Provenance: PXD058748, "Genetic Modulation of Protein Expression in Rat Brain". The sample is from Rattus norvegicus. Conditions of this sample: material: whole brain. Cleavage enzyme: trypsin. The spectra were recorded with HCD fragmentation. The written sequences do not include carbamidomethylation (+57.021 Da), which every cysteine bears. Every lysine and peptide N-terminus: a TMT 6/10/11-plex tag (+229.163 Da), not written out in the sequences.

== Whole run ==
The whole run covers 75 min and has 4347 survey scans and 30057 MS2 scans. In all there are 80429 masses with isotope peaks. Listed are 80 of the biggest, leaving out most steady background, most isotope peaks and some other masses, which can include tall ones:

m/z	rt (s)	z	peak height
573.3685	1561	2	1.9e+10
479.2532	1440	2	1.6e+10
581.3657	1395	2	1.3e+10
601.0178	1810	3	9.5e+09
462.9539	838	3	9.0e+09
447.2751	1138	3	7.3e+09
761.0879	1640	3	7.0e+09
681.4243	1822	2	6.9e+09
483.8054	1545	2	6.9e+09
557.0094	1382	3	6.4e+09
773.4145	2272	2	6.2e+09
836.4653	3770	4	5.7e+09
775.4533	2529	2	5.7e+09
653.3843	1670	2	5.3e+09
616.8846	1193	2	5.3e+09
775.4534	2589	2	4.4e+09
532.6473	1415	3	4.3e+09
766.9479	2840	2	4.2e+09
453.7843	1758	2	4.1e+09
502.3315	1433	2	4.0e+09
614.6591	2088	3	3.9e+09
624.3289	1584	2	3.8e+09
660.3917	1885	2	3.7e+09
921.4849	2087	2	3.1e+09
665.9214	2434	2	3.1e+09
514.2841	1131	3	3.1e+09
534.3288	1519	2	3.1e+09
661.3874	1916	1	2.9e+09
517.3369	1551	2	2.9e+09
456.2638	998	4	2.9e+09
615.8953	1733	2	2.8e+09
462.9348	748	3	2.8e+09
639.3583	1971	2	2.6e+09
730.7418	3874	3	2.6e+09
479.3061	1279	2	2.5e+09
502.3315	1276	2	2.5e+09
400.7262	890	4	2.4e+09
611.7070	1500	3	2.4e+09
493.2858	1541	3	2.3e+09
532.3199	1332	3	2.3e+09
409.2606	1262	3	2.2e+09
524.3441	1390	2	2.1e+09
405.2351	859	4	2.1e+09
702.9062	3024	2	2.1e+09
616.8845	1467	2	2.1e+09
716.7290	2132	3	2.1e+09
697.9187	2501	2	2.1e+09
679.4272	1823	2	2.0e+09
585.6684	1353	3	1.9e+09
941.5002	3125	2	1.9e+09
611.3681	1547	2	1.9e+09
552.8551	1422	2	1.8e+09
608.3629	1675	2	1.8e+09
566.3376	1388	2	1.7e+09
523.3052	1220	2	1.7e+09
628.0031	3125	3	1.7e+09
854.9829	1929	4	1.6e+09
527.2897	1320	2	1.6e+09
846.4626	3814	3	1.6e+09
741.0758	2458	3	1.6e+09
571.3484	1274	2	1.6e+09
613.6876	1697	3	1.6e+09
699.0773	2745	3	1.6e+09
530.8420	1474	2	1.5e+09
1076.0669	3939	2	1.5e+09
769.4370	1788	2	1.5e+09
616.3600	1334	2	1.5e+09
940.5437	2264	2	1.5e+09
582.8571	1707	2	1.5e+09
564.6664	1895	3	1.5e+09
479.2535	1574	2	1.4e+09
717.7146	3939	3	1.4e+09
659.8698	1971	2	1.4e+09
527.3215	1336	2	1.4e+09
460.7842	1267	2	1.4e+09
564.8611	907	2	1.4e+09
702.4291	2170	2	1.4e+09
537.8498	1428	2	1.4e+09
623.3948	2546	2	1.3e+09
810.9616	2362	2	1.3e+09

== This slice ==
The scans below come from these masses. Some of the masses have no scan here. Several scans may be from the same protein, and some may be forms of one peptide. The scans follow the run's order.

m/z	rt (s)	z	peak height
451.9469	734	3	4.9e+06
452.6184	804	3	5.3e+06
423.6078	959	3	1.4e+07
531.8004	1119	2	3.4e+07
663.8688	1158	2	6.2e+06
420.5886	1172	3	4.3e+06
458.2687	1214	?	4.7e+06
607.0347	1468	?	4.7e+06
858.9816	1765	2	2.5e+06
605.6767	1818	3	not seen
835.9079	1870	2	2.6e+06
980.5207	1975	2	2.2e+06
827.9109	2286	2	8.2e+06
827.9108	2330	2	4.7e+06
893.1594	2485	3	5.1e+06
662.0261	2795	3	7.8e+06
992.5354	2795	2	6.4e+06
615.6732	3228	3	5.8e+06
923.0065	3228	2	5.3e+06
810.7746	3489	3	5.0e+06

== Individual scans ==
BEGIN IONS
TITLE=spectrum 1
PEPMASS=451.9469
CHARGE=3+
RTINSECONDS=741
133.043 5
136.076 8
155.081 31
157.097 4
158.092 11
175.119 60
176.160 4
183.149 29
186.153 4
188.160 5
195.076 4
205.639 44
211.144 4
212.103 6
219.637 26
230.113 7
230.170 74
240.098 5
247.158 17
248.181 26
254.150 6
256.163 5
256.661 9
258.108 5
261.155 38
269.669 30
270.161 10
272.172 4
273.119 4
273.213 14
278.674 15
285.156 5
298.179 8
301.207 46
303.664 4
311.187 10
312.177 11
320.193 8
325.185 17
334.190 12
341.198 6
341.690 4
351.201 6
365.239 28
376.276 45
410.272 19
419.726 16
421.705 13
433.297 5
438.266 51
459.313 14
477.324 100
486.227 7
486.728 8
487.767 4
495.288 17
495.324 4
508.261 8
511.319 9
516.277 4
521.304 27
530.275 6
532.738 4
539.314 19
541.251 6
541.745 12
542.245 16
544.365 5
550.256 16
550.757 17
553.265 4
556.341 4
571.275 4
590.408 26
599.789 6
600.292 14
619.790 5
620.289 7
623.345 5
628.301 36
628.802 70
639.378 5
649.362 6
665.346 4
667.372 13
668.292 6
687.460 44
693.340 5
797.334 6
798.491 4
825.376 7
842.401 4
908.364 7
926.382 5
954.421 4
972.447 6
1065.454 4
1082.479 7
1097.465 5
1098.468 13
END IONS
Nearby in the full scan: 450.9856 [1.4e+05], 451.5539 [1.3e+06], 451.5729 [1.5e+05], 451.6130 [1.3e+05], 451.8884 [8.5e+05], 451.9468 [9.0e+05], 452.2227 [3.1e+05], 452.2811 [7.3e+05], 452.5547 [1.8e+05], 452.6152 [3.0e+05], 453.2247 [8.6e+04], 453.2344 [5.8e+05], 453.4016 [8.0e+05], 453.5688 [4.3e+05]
Peak assignments:
376.276	y1 +K
477.324	y2 +T
590.408	y3 +I
687.460	y4 +P
301.207	b1 +A
438.266	b2 +H
219.637	b2^2+
539.314	b3 +T
270.161	b3^2+
667.372	b4 +Q
334.190	b4^2+
459.313	y2-18
798.491	y5-17
521.304	b3-18
261.155	b3-18^2+
649.362	b4-18
325.185	b4-18^2+
273.213	a1
410.272	a2
511.319	a3
639.378	a4
230.170	tag ion
Shortlist:
- AHTQPITK [very strong, 99%]
Source protein: Vesicular membrane protein p24 (Predicted), isoform CRA_a (Nrsn1, A6KLD9)

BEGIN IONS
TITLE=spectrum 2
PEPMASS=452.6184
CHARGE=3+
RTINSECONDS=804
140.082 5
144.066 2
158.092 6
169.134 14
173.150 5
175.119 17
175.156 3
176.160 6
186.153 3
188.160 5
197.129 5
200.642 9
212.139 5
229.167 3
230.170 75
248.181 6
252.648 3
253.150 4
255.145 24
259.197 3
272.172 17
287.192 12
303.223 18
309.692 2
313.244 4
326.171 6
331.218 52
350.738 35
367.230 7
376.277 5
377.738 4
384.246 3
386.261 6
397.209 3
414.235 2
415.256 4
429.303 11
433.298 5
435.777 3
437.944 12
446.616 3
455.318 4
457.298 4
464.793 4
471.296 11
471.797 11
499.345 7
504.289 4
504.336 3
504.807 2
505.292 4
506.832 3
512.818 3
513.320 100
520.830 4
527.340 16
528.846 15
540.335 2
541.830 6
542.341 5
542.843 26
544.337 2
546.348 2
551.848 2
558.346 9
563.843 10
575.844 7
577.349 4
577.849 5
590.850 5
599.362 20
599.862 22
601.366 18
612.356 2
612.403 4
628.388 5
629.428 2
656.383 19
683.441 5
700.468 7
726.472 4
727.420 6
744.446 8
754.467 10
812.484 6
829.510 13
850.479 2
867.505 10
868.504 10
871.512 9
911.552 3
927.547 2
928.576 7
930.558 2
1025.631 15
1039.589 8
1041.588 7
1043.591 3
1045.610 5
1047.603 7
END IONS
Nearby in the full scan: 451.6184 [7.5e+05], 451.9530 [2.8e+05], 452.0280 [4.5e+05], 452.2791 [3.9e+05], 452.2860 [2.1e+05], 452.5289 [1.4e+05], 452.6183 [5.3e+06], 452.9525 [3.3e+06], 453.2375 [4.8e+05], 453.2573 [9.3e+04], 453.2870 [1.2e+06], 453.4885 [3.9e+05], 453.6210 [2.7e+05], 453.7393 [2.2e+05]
Peak assignments:
175.119	y1 +R
272.172	y2 +P
629.428	y3 +K
700.468	y4 +A
350.738	y4^2+
829.510	y5 +E
415.256	y5^2+
928.576	y6 +V
464.793	y6^2+
1025.631	y7 +P
513.320	y7^2+
331.218	b1 +T
527.340	b3 +PV
656.383	b4 +E
727.420	b5 +A
542.843	b6^2+ +K
158.092	y1-17
255.145	y2-17
612.403	y3-17
683.441	y4-17
812.484	y5-17
911.552	y6-17
504.807	y7-17^2+
303.223	a1
499.345	a3
628.388	a4
446.616	p-18^3+
169.134	int. PV-28
197.129	int. PV
326.171	int. PVE
397.209	int. PVEA
429.303	int. AK
455.318	int. KP
540.335	int. EAK-18
558.346	int. EAK
754.467	int. PVEAK
230.170	tag ion
Shortlist:
- TPVEAKPR [very strong, 99%]
Source protein: Synaptosomal-associated protein 47 (Snap47, Q6P6S0)

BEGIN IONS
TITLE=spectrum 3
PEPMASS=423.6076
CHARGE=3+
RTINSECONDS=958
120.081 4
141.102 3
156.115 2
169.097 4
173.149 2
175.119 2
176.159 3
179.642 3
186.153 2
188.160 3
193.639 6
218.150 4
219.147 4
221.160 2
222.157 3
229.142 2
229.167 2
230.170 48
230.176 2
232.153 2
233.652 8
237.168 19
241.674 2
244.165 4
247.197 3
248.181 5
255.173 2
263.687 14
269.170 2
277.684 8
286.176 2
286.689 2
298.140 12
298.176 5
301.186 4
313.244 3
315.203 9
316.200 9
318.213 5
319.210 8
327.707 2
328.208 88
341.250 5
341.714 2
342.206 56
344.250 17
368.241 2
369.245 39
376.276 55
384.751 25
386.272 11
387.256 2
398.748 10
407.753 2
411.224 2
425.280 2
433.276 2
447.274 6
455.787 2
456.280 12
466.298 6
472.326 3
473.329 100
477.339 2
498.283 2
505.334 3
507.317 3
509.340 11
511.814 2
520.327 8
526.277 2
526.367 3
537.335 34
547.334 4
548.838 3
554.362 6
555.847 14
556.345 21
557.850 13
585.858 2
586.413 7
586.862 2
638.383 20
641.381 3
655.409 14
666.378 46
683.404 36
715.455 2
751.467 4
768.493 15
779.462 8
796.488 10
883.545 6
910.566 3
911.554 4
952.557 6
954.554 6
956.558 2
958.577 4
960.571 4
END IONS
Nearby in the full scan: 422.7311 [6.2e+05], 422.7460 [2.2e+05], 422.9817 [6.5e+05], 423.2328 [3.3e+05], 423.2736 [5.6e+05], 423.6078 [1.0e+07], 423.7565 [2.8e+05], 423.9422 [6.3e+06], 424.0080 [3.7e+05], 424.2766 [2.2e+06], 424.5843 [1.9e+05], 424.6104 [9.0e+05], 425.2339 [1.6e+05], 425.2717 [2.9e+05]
Peak assignments:
376.276	y1 +K
473.329	y2 +P
237.168	y2^2+
586.413	y3 +L
715.455	y4 +E
883.545	y6 +PA
386.272	b1 +R
193.639	b1^2+
554.362	b3 +PA
277.684	b3^2+
683.404	b4 +E
342.206	b4^2+
796.488	b5 +L
398.748	b5^2+
447.274	b6^2+ +P
433.276	y6-18^2+
466.298	b2-17
233.652	b2-17^2+
537.335	b3-17
269.170	b3-17^2+
666.378	b4-17
779.462	b5-17
526.367	a3
655.409	a4
768.493	a5
141.102	int. PA-28
169.097	int. PA
298.140	int. PAE
411.224	int. PAEL
230.170	tag ion
Shortlist:
- RPAELPK [very strong, 98%]
Source protein: GPI inositol-deacylase (Pgap1, Q765A7)

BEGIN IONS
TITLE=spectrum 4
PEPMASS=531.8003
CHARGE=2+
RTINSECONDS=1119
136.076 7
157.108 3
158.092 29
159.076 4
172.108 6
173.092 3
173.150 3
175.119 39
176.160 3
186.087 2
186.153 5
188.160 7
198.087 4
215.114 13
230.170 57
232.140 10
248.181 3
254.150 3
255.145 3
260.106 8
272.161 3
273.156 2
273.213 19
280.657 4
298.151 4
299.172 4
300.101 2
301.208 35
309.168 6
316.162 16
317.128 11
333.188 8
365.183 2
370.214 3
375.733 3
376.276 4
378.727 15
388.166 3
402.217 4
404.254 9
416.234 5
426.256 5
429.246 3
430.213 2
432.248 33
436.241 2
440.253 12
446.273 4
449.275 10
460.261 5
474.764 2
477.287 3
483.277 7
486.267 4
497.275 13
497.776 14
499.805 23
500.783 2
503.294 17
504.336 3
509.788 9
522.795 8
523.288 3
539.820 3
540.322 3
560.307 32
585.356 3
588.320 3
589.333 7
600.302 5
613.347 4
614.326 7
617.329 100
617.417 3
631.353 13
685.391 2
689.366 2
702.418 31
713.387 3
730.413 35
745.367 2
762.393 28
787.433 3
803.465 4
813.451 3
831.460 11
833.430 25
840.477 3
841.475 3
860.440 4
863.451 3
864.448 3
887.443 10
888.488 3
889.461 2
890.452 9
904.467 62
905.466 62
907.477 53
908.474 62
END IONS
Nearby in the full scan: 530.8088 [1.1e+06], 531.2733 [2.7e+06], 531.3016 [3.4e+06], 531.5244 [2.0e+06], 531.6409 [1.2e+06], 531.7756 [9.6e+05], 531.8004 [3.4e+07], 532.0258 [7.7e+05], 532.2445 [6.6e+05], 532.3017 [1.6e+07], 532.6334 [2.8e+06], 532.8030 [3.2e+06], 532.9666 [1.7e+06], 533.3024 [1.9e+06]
Peak assignments:
175.119	y1 +R
232.140	y2 +G
333.188	y3 +T
446.273	y4 +L
503.294	y5 +G
631.353	y6 +Q
762.393	y7 +M
301.208	b1 +A
432.248	b2 +M
560.307	b3 +Q
617.329	b4 +G
730.413	b5 +L
831.460	b6 +T
888.488	b7 +G
157.108	y1-18
158.092	y1-17
215.114	y2-17
316.162	y3-17
429.246	y4-17
486.267	y5-17
613.347	y6-18
614.326	y6-17
745.367	y7-17
600.302	b4-17
713.387	b5-17
813.451	b6-18
273.213	a1
404.254	a2
589.333	a4
702.418	a5
803.465	a6
522.795	p-18^2+
523.288	p-17^2+
159.076	int. TG
186.087	int. QG
254.150	int. GLT-18
260.106	int. MQ
272.161	int. GLT
299.172	int. QGL
317.128	int. MQG
430.213	int. MQGL
230.170	tag ion
Shortlist:
- AMQGLTGR [very strong, 99%]
Source protein: Splicing factor U2AF subunit (U2af2, F2Z3T9)

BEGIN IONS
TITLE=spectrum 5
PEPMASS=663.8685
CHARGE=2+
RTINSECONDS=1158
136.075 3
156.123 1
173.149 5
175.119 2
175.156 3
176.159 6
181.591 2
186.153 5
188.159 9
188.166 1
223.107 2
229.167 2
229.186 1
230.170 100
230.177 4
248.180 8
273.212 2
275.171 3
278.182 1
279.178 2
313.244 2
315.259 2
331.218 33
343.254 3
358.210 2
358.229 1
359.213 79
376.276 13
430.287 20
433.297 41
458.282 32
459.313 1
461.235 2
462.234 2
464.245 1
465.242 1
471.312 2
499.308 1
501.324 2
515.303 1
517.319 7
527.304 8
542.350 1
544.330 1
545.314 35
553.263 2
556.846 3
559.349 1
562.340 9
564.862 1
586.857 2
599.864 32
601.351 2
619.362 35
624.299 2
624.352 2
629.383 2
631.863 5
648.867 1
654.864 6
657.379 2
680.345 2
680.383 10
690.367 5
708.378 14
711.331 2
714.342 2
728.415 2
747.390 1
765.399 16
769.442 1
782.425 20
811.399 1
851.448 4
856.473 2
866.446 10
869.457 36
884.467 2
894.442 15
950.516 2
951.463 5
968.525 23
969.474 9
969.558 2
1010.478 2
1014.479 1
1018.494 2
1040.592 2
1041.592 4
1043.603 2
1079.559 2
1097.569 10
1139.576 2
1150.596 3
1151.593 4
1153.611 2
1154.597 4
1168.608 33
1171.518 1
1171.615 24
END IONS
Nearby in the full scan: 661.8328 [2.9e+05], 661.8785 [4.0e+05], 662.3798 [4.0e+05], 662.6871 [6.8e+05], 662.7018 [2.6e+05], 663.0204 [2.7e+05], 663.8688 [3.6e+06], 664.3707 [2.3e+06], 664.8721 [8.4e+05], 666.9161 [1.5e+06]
Peak assignments:
376.276	y1 +K
433.297	y2 +G
562.340	y3 +E
619.362	y4 +G
782.425	y5 +Y
869.457	y6 +S
968.525	y7 +V
359.213	b1 +E
458.282	b2 +V
545.314	b3 +S
708.378	b4 +Y
765.399	b5 +G
894.442	b6 +E
951.463	b7 +G
544.330	y3-18
601.351	y4-18
851.448	y6-18
950.516	y7-18
527.304	b3-18
690.367	b4-18
747.390	b5-18
331.218	a1
430.287	a2
517.319	a3
680.383	a4
866.446	a6
654.864	p-18^2+
136.075	imm. Y
230.170	tag ion
Shortlist:
- EVSYGEGK [very strong, 99%]
Source protein: Ras-related protein Rap-2b (Rap2b, P61227)

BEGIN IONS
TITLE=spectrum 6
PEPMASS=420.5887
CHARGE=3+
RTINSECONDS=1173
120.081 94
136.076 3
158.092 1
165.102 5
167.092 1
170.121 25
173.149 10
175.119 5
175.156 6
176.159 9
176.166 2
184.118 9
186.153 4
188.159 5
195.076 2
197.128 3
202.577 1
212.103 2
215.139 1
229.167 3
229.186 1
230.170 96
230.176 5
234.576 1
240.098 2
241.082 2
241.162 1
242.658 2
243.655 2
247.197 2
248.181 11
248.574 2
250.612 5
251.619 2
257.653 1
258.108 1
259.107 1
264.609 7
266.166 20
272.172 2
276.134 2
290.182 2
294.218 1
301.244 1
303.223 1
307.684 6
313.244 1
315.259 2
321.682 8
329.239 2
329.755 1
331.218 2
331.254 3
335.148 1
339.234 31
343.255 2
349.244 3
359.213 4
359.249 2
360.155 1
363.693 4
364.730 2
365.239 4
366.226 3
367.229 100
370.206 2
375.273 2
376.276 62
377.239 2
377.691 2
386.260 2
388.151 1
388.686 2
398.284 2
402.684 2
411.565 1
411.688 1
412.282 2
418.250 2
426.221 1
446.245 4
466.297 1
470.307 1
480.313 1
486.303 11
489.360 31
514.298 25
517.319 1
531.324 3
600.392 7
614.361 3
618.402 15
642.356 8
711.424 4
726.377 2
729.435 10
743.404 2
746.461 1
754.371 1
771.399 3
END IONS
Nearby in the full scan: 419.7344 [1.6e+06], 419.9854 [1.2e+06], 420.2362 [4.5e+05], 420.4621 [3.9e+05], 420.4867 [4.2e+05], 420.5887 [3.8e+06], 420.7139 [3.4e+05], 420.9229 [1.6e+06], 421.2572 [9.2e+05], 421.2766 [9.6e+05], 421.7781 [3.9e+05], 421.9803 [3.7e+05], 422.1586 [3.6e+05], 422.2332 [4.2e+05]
Peak assignments:
376.276	y1 +K
489.360	y2 +L
618.402	y3 +E
746.461	y5 +GA
377.239	b1 +F
514.298	b2 +H
257.653	b2^2+
642.356	b4 +GA
321.682	b4^2+
771.399	b5 +E
359.249	y1-17
600.392	y3-18
729.435	y5-17
364.730	y5-18^2+
349.244	a1
486.303	a2
614.361	a4
743.404	a5
240.098	int. GAE-18
258.108	int. GAE
120.081	imm. F
230.170	tag ion
Shortlist:
- FHGAELK [very strong, 98%]
Source protein: Cyclic nucleotide-gated channel alpha-3 (Cnga3, Q9ER33)

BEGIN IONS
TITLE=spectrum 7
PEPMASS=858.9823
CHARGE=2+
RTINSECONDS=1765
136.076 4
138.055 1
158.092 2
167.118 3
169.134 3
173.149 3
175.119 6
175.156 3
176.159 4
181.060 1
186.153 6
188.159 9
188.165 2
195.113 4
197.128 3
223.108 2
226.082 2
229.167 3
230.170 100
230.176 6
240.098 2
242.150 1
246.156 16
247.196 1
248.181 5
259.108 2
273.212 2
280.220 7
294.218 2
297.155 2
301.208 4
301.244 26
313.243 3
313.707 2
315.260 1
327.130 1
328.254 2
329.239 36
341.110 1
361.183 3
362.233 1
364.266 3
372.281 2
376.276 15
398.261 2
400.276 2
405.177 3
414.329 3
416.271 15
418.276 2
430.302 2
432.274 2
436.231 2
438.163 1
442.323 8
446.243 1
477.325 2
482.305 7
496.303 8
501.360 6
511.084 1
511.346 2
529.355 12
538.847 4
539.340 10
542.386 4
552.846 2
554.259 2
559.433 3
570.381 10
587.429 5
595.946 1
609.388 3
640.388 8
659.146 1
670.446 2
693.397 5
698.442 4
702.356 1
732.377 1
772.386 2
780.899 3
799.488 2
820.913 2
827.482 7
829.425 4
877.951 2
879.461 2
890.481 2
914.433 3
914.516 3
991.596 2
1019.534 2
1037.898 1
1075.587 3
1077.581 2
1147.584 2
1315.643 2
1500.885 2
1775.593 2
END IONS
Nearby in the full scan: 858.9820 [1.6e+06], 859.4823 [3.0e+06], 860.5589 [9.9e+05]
Peak assignments:
376.276	y1 +K
539.340	y2 +Y
640.388	y3 +T
890.481	y5 +SY
1019.534	y6 +E
1147.584	y7 +Q
329.239	b1 +V
442.323	b2 +I
570.381	b3 +Q
698.442	b4 +Q
827.482	b5 +E
914.516	b6 +S
1077.581	b7 +Y
301.244	a1
414.329	a2
542.386	a3
670.446	a4
799.488	a5
136.076	imm. Y
230.170	tag ion
Shortlist:
- VIQQESYTYK [very strong, 99%]
Source protein: Eukaryotic translation initiation factor 3 subunit E (Eif3e, Q641X8)

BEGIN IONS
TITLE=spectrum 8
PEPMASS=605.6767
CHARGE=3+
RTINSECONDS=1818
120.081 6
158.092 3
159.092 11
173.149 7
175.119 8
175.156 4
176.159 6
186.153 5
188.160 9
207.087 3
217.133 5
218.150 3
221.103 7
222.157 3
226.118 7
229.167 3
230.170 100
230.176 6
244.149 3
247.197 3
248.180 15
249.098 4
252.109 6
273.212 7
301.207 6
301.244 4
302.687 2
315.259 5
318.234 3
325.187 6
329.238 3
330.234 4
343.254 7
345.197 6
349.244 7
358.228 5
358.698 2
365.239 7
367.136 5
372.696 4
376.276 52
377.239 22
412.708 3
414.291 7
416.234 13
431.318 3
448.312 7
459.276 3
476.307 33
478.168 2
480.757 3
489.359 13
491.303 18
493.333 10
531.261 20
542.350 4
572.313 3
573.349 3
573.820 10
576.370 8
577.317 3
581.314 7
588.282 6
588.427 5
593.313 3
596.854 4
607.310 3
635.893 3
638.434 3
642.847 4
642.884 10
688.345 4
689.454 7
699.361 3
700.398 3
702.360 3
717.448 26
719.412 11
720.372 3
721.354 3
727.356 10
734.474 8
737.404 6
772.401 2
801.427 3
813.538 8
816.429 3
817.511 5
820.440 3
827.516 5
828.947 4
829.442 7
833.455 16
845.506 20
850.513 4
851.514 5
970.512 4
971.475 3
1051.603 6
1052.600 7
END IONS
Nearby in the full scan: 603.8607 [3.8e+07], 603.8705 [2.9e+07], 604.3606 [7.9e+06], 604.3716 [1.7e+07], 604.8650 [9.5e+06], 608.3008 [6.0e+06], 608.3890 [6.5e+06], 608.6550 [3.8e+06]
Peak assignments:
376.276	y1 +K
491.303	y2 +D
719.412	y4 +DI
833.455	y5 +N
970.512	y6 +H
377.239	b1 +F
476.307	b2 +V
717.448	b4 +QL
845.506	b5 +Q
720.372	b10^2+
816.429	y5-17
349.244	a1
448.312	a2
576.370	a3
689.454	a4
817.511	a5
367.136	int. HND
120.081	imm. F
230.170	tag ion
Shortlist:
- FVQLQHNDIDK [very strong, 99%]
Source protein: Cytoplasmic polyadenylation element binding protein 3 (Cpeb3, D4AD99)

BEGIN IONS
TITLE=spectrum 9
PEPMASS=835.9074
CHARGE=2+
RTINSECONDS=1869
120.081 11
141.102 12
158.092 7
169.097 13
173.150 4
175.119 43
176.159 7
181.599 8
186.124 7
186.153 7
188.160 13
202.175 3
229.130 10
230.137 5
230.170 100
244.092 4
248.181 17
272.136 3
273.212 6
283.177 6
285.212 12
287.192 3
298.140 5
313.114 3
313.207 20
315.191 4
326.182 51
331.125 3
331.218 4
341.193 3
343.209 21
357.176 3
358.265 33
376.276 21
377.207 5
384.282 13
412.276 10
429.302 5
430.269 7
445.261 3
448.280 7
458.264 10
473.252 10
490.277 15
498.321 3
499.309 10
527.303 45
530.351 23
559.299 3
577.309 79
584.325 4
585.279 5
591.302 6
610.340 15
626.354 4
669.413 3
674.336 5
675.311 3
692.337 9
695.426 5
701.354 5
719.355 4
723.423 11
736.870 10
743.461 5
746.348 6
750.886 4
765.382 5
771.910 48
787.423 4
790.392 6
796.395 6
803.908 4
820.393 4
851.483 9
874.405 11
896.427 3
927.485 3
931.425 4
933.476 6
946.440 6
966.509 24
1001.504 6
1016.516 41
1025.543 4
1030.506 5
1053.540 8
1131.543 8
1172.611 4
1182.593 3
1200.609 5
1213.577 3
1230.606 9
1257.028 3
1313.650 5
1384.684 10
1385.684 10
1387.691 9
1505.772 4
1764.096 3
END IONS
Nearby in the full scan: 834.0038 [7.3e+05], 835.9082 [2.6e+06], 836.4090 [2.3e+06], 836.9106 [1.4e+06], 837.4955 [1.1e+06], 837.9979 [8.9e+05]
Peak assignments:
175.119	y1 +R
343.209	y3 +PA
490.277	y4 +F
577.309	y5 +S
692.337	y6 +D
820.393	y7 +Q
933.476	y8 +L
377.207	b1 +M[Oxidation]
591.302	b3 +VD
158.092	y1-17
229.130	y2-17
326.182	y3-17
473.252	y4-17
559.299	y5-18
675.311	y6-17
1016.516	y9-64
1131.543	y10-64
1230.606	y11-64
412.276	b2-64
458.264	b2-18
527.303	b3-64
674.336	b4-64
787.423	b5-64
1030.506	b7-64
448.280	a2
803.908	p-64^2+
313.114	int. QDS-18
331.125	int. QDS
357.176	int. LQD
120.081	imm. F
230.170	tag ion
Shortlist:
- M[Oxidation]VDM[Oxidation]LQDSFPAR [very strong, 99%]
Source protein: Retinaldehyde-binding protein 1 (Rlbp1, A6JC48)

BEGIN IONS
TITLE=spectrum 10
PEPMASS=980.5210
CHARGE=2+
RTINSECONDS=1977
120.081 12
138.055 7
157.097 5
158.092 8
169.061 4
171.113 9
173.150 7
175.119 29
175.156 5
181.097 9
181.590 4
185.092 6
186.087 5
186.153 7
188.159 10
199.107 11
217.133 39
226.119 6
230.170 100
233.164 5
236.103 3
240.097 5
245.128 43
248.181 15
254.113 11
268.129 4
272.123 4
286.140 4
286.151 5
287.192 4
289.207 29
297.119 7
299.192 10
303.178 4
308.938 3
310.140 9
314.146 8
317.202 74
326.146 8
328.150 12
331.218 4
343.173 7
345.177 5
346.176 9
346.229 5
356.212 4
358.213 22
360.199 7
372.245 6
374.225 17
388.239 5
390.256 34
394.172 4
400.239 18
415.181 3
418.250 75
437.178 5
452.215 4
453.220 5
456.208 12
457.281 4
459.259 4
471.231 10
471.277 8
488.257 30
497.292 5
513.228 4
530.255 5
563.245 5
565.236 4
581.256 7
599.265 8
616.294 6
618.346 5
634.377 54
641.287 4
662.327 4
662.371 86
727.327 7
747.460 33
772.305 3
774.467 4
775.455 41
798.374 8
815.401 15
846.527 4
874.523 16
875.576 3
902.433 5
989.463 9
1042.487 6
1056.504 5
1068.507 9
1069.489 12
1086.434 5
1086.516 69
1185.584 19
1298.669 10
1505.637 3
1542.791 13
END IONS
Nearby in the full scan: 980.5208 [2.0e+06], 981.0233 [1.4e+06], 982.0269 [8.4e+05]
Peak assignments:
175.119	y1 +R
303.178	y2 +Q
360.199	y3 +G
488.257	y4 +Q
815.401	y7 +PTE
902.433	y8 +S
989.463	y9 +S
1086.516	y10 +P
1185.584	y11 +V
1298.669	y12 +I
1542.791	y14 +PF
317.202	b1 +S
418.250	b2 +T
662.371	b4 +PF
775.455	b5 +I
874.523	b6 +V
158.092	y1-17
286.151	y2-17
343.173	y3-17
471.231	y4-17
798.374	y7-17
1068.507	y10-18
1069.489	y10-17
400.239	b2-18
497.292	b3-18
289.207	a1
390.256	a2
634.377	a4
747.460	a5
846.527	a6
157.097	int. PS-28
171.113	int. TP-28
181.097	int. TP-18
185.092	int. PS
186.087	int. QG
199.107	int. TP
217.133	int. PF-28
245.128	int. PF
254.113	int. PSS-18
268.129	int. SPT-18
272.123	int. PSS
286.140	int. SPT
310.140	int. PTE-18
314.146	int. QGQ
328.150	int. PTE
346.176	int. TPF
358.213	int. PFI
415.181	int. SPTE
456.208	int. PTEQ
457.281	int. PFIV
459.259	int. TPFI
513.228	int. PTEQG
599.265	int. PSSPTE
641.287	int. PTEQGQ
120.081	imm. F
230.170	tag ion
Shortlist:
- STPFIVPSSPTEQGQR [very strong, 99%]
Source protein: TP53-binding protein 1 (Tp53bp1, F1M842)

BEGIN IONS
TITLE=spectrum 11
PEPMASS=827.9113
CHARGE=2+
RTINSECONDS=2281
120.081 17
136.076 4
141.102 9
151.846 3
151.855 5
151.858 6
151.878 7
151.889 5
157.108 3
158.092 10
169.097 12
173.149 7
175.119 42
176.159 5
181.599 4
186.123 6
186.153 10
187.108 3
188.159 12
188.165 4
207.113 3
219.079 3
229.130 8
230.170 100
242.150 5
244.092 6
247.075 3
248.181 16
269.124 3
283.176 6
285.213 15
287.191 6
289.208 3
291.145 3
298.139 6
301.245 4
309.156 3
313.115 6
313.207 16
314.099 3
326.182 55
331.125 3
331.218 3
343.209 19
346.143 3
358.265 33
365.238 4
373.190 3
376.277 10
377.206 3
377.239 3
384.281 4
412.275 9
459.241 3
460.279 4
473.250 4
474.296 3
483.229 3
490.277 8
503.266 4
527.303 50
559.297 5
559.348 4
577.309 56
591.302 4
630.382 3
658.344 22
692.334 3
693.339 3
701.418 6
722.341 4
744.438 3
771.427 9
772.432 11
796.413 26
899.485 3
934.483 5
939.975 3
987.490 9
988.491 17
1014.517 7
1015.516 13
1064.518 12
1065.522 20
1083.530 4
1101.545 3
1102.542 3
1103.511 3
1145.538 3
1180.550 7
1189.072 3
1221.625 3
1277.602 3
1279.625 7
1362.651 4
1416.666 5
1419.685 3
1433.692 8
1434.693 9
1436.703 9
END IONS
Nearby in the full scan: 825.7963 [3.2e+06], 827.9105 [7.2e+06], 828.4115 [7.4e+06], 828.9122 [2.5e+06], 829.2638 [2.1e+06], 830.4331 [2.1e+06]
Against scan 9, this peptide measures about 15.99 Da lighter. Shared peaks include scan 9's b1, b3, y1, y3, y4, y5 and y6.
Peak assignments:
175.119	y1 +R
343.209	y3 +PA
490.277	y4 +F
577.309	y5 +S
692.334	y6 +D
1064.518	y9 +MLQ
377.206	b1 +M[Oxidation]
591.302	b3 +VD
722.341	b4 +M
157.108	y1-18
158.092	y1-17
229.130	y2-17
326.182	y3-17
473.250	y4-17
559.297	y5-18
412.275	b2-64
527.303	b3-64
658.344	b4-64
771.427	b5-64
899.485	b6-64
1014.517	b7-64
1101.545	b8-64
313.115	int. QDS-18
331.125	int. QDS
346.143	int. VDM
373.190	int. MLQ
120.081	imm. F
230.170	tag ion
1102.542	b8-64 13C
Shortlist:
- M[Oxidation]VDMLQDSFPAR [very strong, 99%]
Source protein: Retinaldehyde-binding protein 1 (Rlbp1, A6JC48)

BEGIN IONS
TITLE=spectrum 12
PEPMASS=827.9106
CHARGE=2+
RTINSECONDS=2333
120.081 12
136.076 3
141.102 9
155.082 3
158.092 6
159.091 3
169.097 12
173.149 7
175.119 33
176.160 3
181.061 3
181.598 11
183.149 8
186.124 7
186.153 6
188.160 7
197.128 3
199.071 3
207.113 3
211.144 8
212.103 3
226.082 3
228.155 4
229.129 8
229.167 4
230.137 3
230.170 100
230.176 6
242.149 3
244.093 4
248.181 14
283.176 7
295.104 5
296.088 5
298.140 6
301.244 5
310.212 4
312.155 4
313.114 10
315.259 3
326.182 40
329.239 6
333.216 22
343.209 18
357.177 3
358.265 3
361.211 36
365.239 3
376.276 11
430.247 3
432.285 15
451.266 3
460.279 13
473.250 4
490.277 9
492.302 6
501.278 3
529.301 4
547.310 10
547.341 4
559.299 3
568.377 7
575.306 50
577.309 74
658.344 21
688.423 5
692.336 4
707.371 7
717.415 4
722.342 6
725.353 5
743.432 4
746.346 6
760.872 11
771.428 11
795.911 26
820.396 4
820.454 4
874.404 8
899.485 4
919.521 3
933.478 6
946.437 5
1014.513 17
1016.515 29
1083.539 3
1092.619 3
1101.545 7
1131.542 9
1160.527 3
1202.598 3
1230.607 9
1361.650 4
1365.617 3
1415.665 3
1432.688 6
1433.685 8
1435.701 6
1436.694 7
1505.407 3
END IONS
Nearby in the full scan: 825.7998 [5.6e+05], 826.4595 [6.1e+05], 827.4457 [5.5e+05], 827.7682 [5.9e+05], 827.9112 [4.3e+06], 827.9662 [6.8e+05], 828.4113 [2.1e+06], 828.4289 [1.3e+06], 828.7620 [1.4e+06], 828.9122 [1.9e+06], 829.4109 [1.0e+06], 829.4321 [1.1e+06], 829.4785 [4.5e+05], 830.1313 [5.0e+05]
The same precursor as scan 11. A modification may sit on another residue here, which would move the fragments between the two sites. The peaks in common include that scan's b4, y1, y3, y4, y5 and y6.
Peak assignments:
175.119	y1 +R
343.209	y3 +PA
490.277	y4 +F
577.309	y5 +S
692.336	y6 +D
820.396	y7 +Q
933.478	y8 +L
361.211	b1 +M
460.279	b2 +V
575.306	b3 +D
722.342	b4 +M[Oxidation]
158.092	y1-17
229.129	y2-17
326.182	y3-17
473.250	y4-17
559.299	y5-18
1016.515	y9-64
1131.542	y10-64
1230.607	y11-64
658.344	b4-64
771.428	b5-64
899.485	b6-64
1014.513	b7-64
1101.545	b8-64
333.216	a1
432.285	a2
547.310	a3
795.911	p-64^2+
357.177	int. LQD
120.081	imm. F
230.170	tag ion
Shortlist:
- MVDM[Oxidation]LQDSFPAR [very strong, 99%]
Source protein: Retinaldehyde-binding protein 1 (Rlbp1, A6JC48)

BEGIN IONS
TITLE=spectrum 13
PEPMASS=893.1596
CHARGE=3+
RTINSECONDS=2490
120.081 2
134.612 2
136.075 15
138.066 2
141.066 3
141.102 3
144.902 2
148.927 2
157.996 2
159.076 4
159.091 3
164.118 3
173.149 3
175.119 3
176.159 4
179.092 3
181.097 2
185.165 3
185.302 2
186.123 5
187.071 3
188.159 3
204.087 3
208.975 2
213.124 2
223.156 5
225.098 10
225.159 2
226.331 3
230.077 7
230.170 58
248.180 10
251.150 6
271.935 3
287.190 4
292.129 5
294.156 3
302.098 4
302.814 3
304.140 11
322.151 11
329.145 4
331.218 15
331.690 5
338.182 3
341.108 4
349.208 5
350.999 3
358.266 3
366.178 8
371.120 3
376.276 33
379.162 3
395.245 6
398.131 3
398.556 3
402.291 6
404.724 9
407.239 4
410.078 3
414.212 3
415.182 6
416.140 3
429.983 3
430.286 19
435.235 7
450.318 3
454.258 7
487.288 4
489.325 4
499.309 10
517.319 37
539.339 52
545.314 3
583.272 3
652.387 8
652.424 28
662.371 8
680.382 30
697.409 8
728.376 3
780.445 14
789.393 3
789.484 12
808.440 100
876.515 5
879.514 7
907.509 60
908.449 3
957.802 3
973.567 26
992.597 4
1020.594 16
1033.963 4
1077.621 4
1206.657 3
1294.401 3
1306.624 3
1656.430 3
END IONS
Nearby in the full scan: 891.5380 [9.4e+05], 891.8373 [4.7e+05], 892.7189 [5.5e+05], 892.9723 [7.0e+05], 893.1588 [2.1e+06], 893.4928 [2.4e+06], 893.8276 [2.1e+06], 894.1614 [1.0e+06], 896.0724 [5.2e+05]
Peak assignments:
376.276	y1 +K
539.339	y2 +Y
652.424	y3 +L
789.484	y4 +H
395.245	y4^2+
876.515	y5 +S
973.567	y6 +P
487.288	y6^2+
331.218	b1 +T
430.286	b2 +V
517.319	b3 +S
680.382	b4 +Y
808.440	b5 +Q
907.509	b6 +V
1020.594	b7 +I
1077.621	b8 +G
1206.657	b9 +E
358.266	y1-18
499.309	b3-18
662.371	b4-18
402.291	a2
489.325	a3
652.387	a4
780.445	a5
879.514	a6
992.597	a7
159.076	int. GE-28
187.071	int. GE
223.156	int. HL-28
225.098	int. SH
230.077	int. DN
251.150	int. HL
292.129	int. YQ
302.098	int. GED
304.140	int. PSH-18
322.151	int. PSH
329.145	int. DNV
338.182	int. SHL
379.162	int. SYQ
414.212	int. HLY
415.182	int. IGED
416.140	int. GEDN
435.235	int. PSHL
136.075	imm. Y
230.170	tag ion
Shortlist:
- TVSYQVIGEDNVAVPSHLYK [very strong, 99%]
Source protein: Exo/endonuclease G (Exog, A0ABK0LY75)

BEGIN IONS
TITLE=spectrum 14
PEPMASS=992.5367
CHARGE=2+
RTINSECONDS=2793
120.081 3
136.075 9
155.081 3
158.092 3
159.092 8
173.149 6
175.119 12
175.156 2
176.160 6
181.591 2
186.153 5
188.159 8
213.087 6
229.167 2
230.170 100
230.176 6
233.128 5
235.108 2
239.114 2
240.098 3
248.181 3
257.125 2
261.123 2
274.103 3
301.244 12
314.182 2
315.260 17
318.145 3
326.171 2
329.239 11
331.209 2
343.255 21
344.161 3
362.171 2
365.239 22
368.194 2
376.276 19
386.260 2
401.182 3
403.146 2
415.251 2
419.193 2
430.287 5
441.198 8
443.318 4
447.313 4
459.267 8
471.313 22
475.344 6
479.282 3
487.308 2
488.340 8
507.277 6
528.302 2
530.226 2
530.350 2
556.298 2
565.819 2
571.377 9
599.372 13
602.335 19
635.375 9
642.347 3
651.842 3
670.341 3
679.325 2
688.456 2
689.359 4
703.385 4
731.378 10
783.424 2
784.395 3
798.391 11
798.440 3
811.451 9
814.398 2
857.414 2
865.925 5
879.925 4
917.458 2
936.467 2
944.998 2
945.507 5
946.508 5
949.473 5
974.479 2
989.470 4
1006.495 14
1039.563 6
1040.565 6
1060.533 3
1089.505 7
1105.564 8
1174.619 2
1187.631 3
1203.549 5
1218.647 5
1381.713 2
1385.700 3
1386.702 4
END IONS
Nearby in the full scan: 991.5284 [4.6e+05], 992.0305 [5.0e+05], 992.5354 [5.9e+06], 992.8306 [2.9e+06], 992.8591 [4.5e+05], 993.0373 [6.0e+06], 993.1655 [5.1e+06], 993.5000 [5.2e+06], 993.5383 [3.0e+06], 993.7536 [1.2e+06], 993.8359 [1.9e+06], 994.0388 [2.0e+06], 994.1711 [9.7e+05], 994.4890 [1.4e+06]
Peak assignments:
376.276	y1 +K
475.344	y2 +V
635.375	y3 +C
798.440	y4 +Y
945.507	y5 +F
1060.533	y6 +D
1385.700	y9 +PDL
343.255	b1 +I
471.313	b2 +Q
599.372	b3 +Q
811.451	b5 +PD
1039.563	b7 +LD
315.260	a1
443.318	a2
571.377	a3
326.171	int. PDL
441.198	int. PDLD
120.081	imm. F
136.075	imm. Y
230.170	tag ion
946.508	y5 13C
1040.565	b7 13C
1386.702	y9 13C
Shortlist:
- IQQPDLDFYCVK [very strong, 99%]
Source protein: Ubiquitin carboxyl-terminal hydrolase MINDY-1 (Mindy1, Q5BJQ2)

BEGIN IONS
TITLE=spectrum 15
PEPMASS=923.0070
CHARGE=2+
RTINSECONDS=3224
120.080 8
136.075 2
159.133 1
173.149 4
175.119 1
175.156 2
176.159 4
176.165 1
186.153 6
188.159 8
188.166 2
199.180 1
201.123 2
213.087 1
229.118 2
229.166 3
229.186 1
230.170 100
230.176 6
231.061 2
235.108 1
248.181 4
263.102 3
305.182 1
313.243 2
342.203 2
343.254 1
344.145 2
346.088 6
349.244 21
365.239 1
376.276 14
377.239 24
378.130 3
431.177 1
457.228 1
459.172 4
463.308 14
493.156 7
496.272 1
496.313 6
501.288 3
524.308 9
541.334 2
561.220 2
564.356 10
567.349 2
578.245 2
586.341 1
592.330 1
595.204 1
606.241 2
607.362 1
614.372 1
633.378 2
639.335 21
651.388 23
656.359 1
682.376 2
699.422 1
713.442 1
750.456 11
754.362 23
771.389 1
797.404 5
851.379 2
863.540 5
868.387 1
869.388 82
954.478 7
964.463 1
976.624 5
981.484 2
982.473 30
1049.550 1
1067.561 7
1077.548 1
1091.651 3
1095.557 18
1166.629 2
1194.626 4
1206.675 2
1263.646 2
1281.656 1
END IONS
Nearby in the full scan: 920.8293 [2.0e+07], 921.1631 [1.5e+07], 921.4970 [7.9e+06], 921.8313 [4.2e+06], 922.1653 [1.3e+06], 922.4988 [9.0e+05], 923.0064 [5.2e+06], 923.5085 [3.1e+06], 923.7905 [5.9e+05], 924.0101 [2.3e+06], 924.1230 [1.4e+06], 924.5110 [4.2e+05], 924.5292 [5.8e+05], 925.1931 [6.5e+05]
Peak assignments:
376.276	y1 +K
463.308	y2 +S
564.356	y3 +T
651.388	y4 +S
750.456	y5 +V
863.540	y6 +L
976.624	y7 +L
1091.651	y8 +D
1206.675	y9 +D
377.239	b1 +F
524.308	b2 +F
639.335	b3 +D
754.362	b4 +D
869.388	b5 +D
982.473	b6 +L
1095.557	b7 +L
1194.626	b8 +V
1281.656	b9 +S
633.378	y4-18
851.379	b5-18
964.463	b6-18
1077.548	b7-18
1263.646	b9-18
349.244	a1
496.313	a2
954.478	a6
1067.561	a7
1166.629	a8
201.123	int. DL-28
229.118	int. DL
231.061	int. DD
235.108	int. FD-28
263.102	int. FD
342.203	int. DLL
344.145	int. DDL
346.088	int. DDD
378.130	int. FDD
457.228	int. DDLL
459.172	int. DDDL
493.156	int. FDDD
120.080	imm. F
230.170	tag ion
Shortlist:
- FFDDDLLVSTSK [very strong, 99%]
Source protein: Retinal rod rhodopsin-sensitive cGMP 3',5'-cyclic phosphodiesterase subunit delta (Pde6d, A6JWI9)

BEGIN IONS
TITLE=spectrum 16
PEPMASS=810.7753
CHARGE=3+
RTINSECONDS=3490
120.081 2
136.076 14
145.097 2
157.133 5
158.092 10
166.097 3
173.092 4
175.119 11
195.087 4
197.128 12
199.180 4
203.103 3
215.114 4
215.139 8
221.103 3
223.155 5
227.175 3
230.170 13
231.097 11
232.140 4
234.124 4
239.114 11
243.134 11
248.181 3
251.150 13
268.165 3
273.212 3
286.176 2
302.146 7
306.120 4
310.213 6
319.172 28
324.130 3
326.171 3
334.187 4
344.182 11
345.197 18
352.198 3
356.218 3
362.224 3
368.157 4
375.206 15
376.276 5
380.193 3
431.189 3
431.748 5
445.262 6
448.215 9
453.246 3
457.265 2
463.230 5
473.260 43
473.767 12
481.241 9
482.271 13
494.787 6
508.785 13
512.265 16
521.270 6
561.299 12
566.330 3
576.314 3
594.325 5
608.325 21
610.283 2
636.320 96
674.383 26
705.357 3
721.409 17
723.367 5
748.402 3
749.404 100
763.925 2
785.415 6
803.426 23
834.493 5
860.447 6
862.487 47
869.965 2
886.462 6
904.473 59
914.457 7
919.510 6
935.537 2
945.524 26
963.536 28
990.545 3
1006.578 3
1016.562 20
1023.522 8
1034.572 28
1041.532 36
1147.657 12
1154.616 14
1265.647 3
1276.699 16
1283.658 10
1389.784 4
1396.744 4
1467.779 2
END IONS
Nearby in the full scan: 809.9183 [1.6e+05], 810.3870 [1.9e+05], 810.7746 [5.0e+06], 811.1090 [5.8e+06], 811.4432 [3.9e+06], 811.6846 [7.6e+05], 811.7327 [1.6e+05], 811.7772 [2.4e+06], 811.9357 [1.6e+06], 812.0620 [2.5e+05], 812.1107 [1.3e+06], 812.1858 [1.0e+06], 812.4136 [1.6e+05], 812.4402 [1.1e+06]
Peak assignments:
175.119	y1 +R
232.140	y2 +G
319.172	y3 +S
448.215	y4 +E
561.299	y5 +L
674.383	y6 +L
803.426	y7 +E
904.473	y8 +T
1041.532	y9 +H
521.270	y9^2+
1154.616	y10 +L
1283.658	y11 +E
1396.744	y12 +L
1467.779	y13 +A
345.197	b1 +D
473.260	b2 +Q
636.320	b3 +Y
749.404	b4 +L
862.487	b5 +L
963.536	b6 +T
1034.572	b7 +A
1147.657	b8 +L
1276.699	b9 +E
1389.784	b10 +L
763.925	b11^2+ +H
158.092	y1-17
215.114	y2-17
302.146	y3-17
431.189	y4-17
785.415	y7-18
886.462	y8-18
1023.522	y9-18
512.265	y9-18^2+
1265.647	y11-18
945.524	b6-18
1016.562	b7-18
869.965	b13-18^2+
445.262	a2
608.325	a3
721.409	a4
834.493	a5
935.537	a6
1006.578	a7
145.097	int. TA-28
173.092	int. TA
197.128	int. LT-18
199.180	int. LL-28
203.103	int. TE-28
215.139	int. LT
221.103	int. HT-18
223.155	int. LH-28
227.175	int. LL
231.097	int. TE
239.114	int. HT
243.134	int. LE
251.150	int. LH
268.165	int. LTA-18
286.176	int. LTA
326.171	int. TEL-18
334.187	int. LHT-18
344.182	int. TEL
352.198	int. LHT
356.218	int. LEL
368.157	int. HTE
380.193	int. ELH
457.265	int. TELL
481.241	int. ELHT
136.076	imm. Y
230.170	tag ion
Shortlist:
- DQYLLTALELHTELLESGR [very strong, 99%]
Source protein: RAB11-binding protein RELCH (Relch, A0A8I5ZRA1)

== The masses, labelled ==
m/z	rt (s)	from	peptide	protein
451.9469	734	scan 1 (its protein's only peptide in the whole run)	AHTQPITK	Nrsn1 (rests on one peptide)
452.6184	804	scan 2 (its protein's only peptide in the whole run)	TPVEAKPR	Snap47 (rests on one peptide)
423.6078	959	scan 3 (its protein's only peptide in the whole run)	RPAELPK	Pgap1 (rests on one peptide)
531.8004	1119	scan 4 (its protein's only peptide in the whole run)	AMQGLTGR	U2af2 (rests on one peptide)
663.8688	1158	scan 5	EVSYGEGK	Rap2b
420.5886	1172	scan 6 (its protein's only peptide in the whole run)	FHGAELK	Cnga3 (rests on one peptide)
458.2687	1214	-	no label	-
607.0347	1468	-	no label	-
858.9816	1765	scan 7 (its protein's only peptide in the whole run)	VIQQESYTYK	Eif3e (rests on one peptide)
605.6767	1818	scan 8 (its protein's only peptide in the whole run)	FVQLQHNDIDK	Cpeb3 (rests on one peptide)
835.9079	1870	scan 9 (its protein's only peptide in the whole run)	M[Oxidation]VDM[Oxidation]LQDSFPAR	Rlbp1 (rests on one peptide)
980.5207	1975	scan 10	STPFIVPSSPTEQGQR	Tp53bp1
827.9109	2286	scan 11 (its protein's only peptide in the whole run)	M[Oxidation]VDMLQDSFPAR	Rlbp1 (rests on one peptide)
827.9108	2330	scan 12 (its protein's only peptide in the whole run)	MVDM[Oxidation]LQDSFPAR	Rlbp1 (rests on one peptide)
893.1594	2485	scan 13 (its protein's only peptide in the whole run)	TVSYQVIGEDNVAVPSHLYK	Exog (rests on one peptide)
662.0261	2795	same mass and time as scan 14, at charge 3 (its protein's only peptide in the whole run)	IQQPDLDFYCVK	Mindy1 (rests on one peptide)
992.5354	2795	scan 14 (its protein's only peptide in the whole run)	IQQPDLDFYCVK	Mindy1 (rests on one peptide)
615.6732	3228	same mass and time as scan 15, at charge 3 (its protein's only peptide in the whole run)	FFDDDLLVSTSK	Pde6d (rests on one peptide)
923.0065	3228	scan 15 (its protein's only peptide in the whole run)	FFDDDLLVSTSK	Pde6d (rests on one peptide)
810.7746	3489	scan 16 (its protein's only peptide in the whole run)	DQYLLTALELHTELLESGR	Relch (rests on one peptide)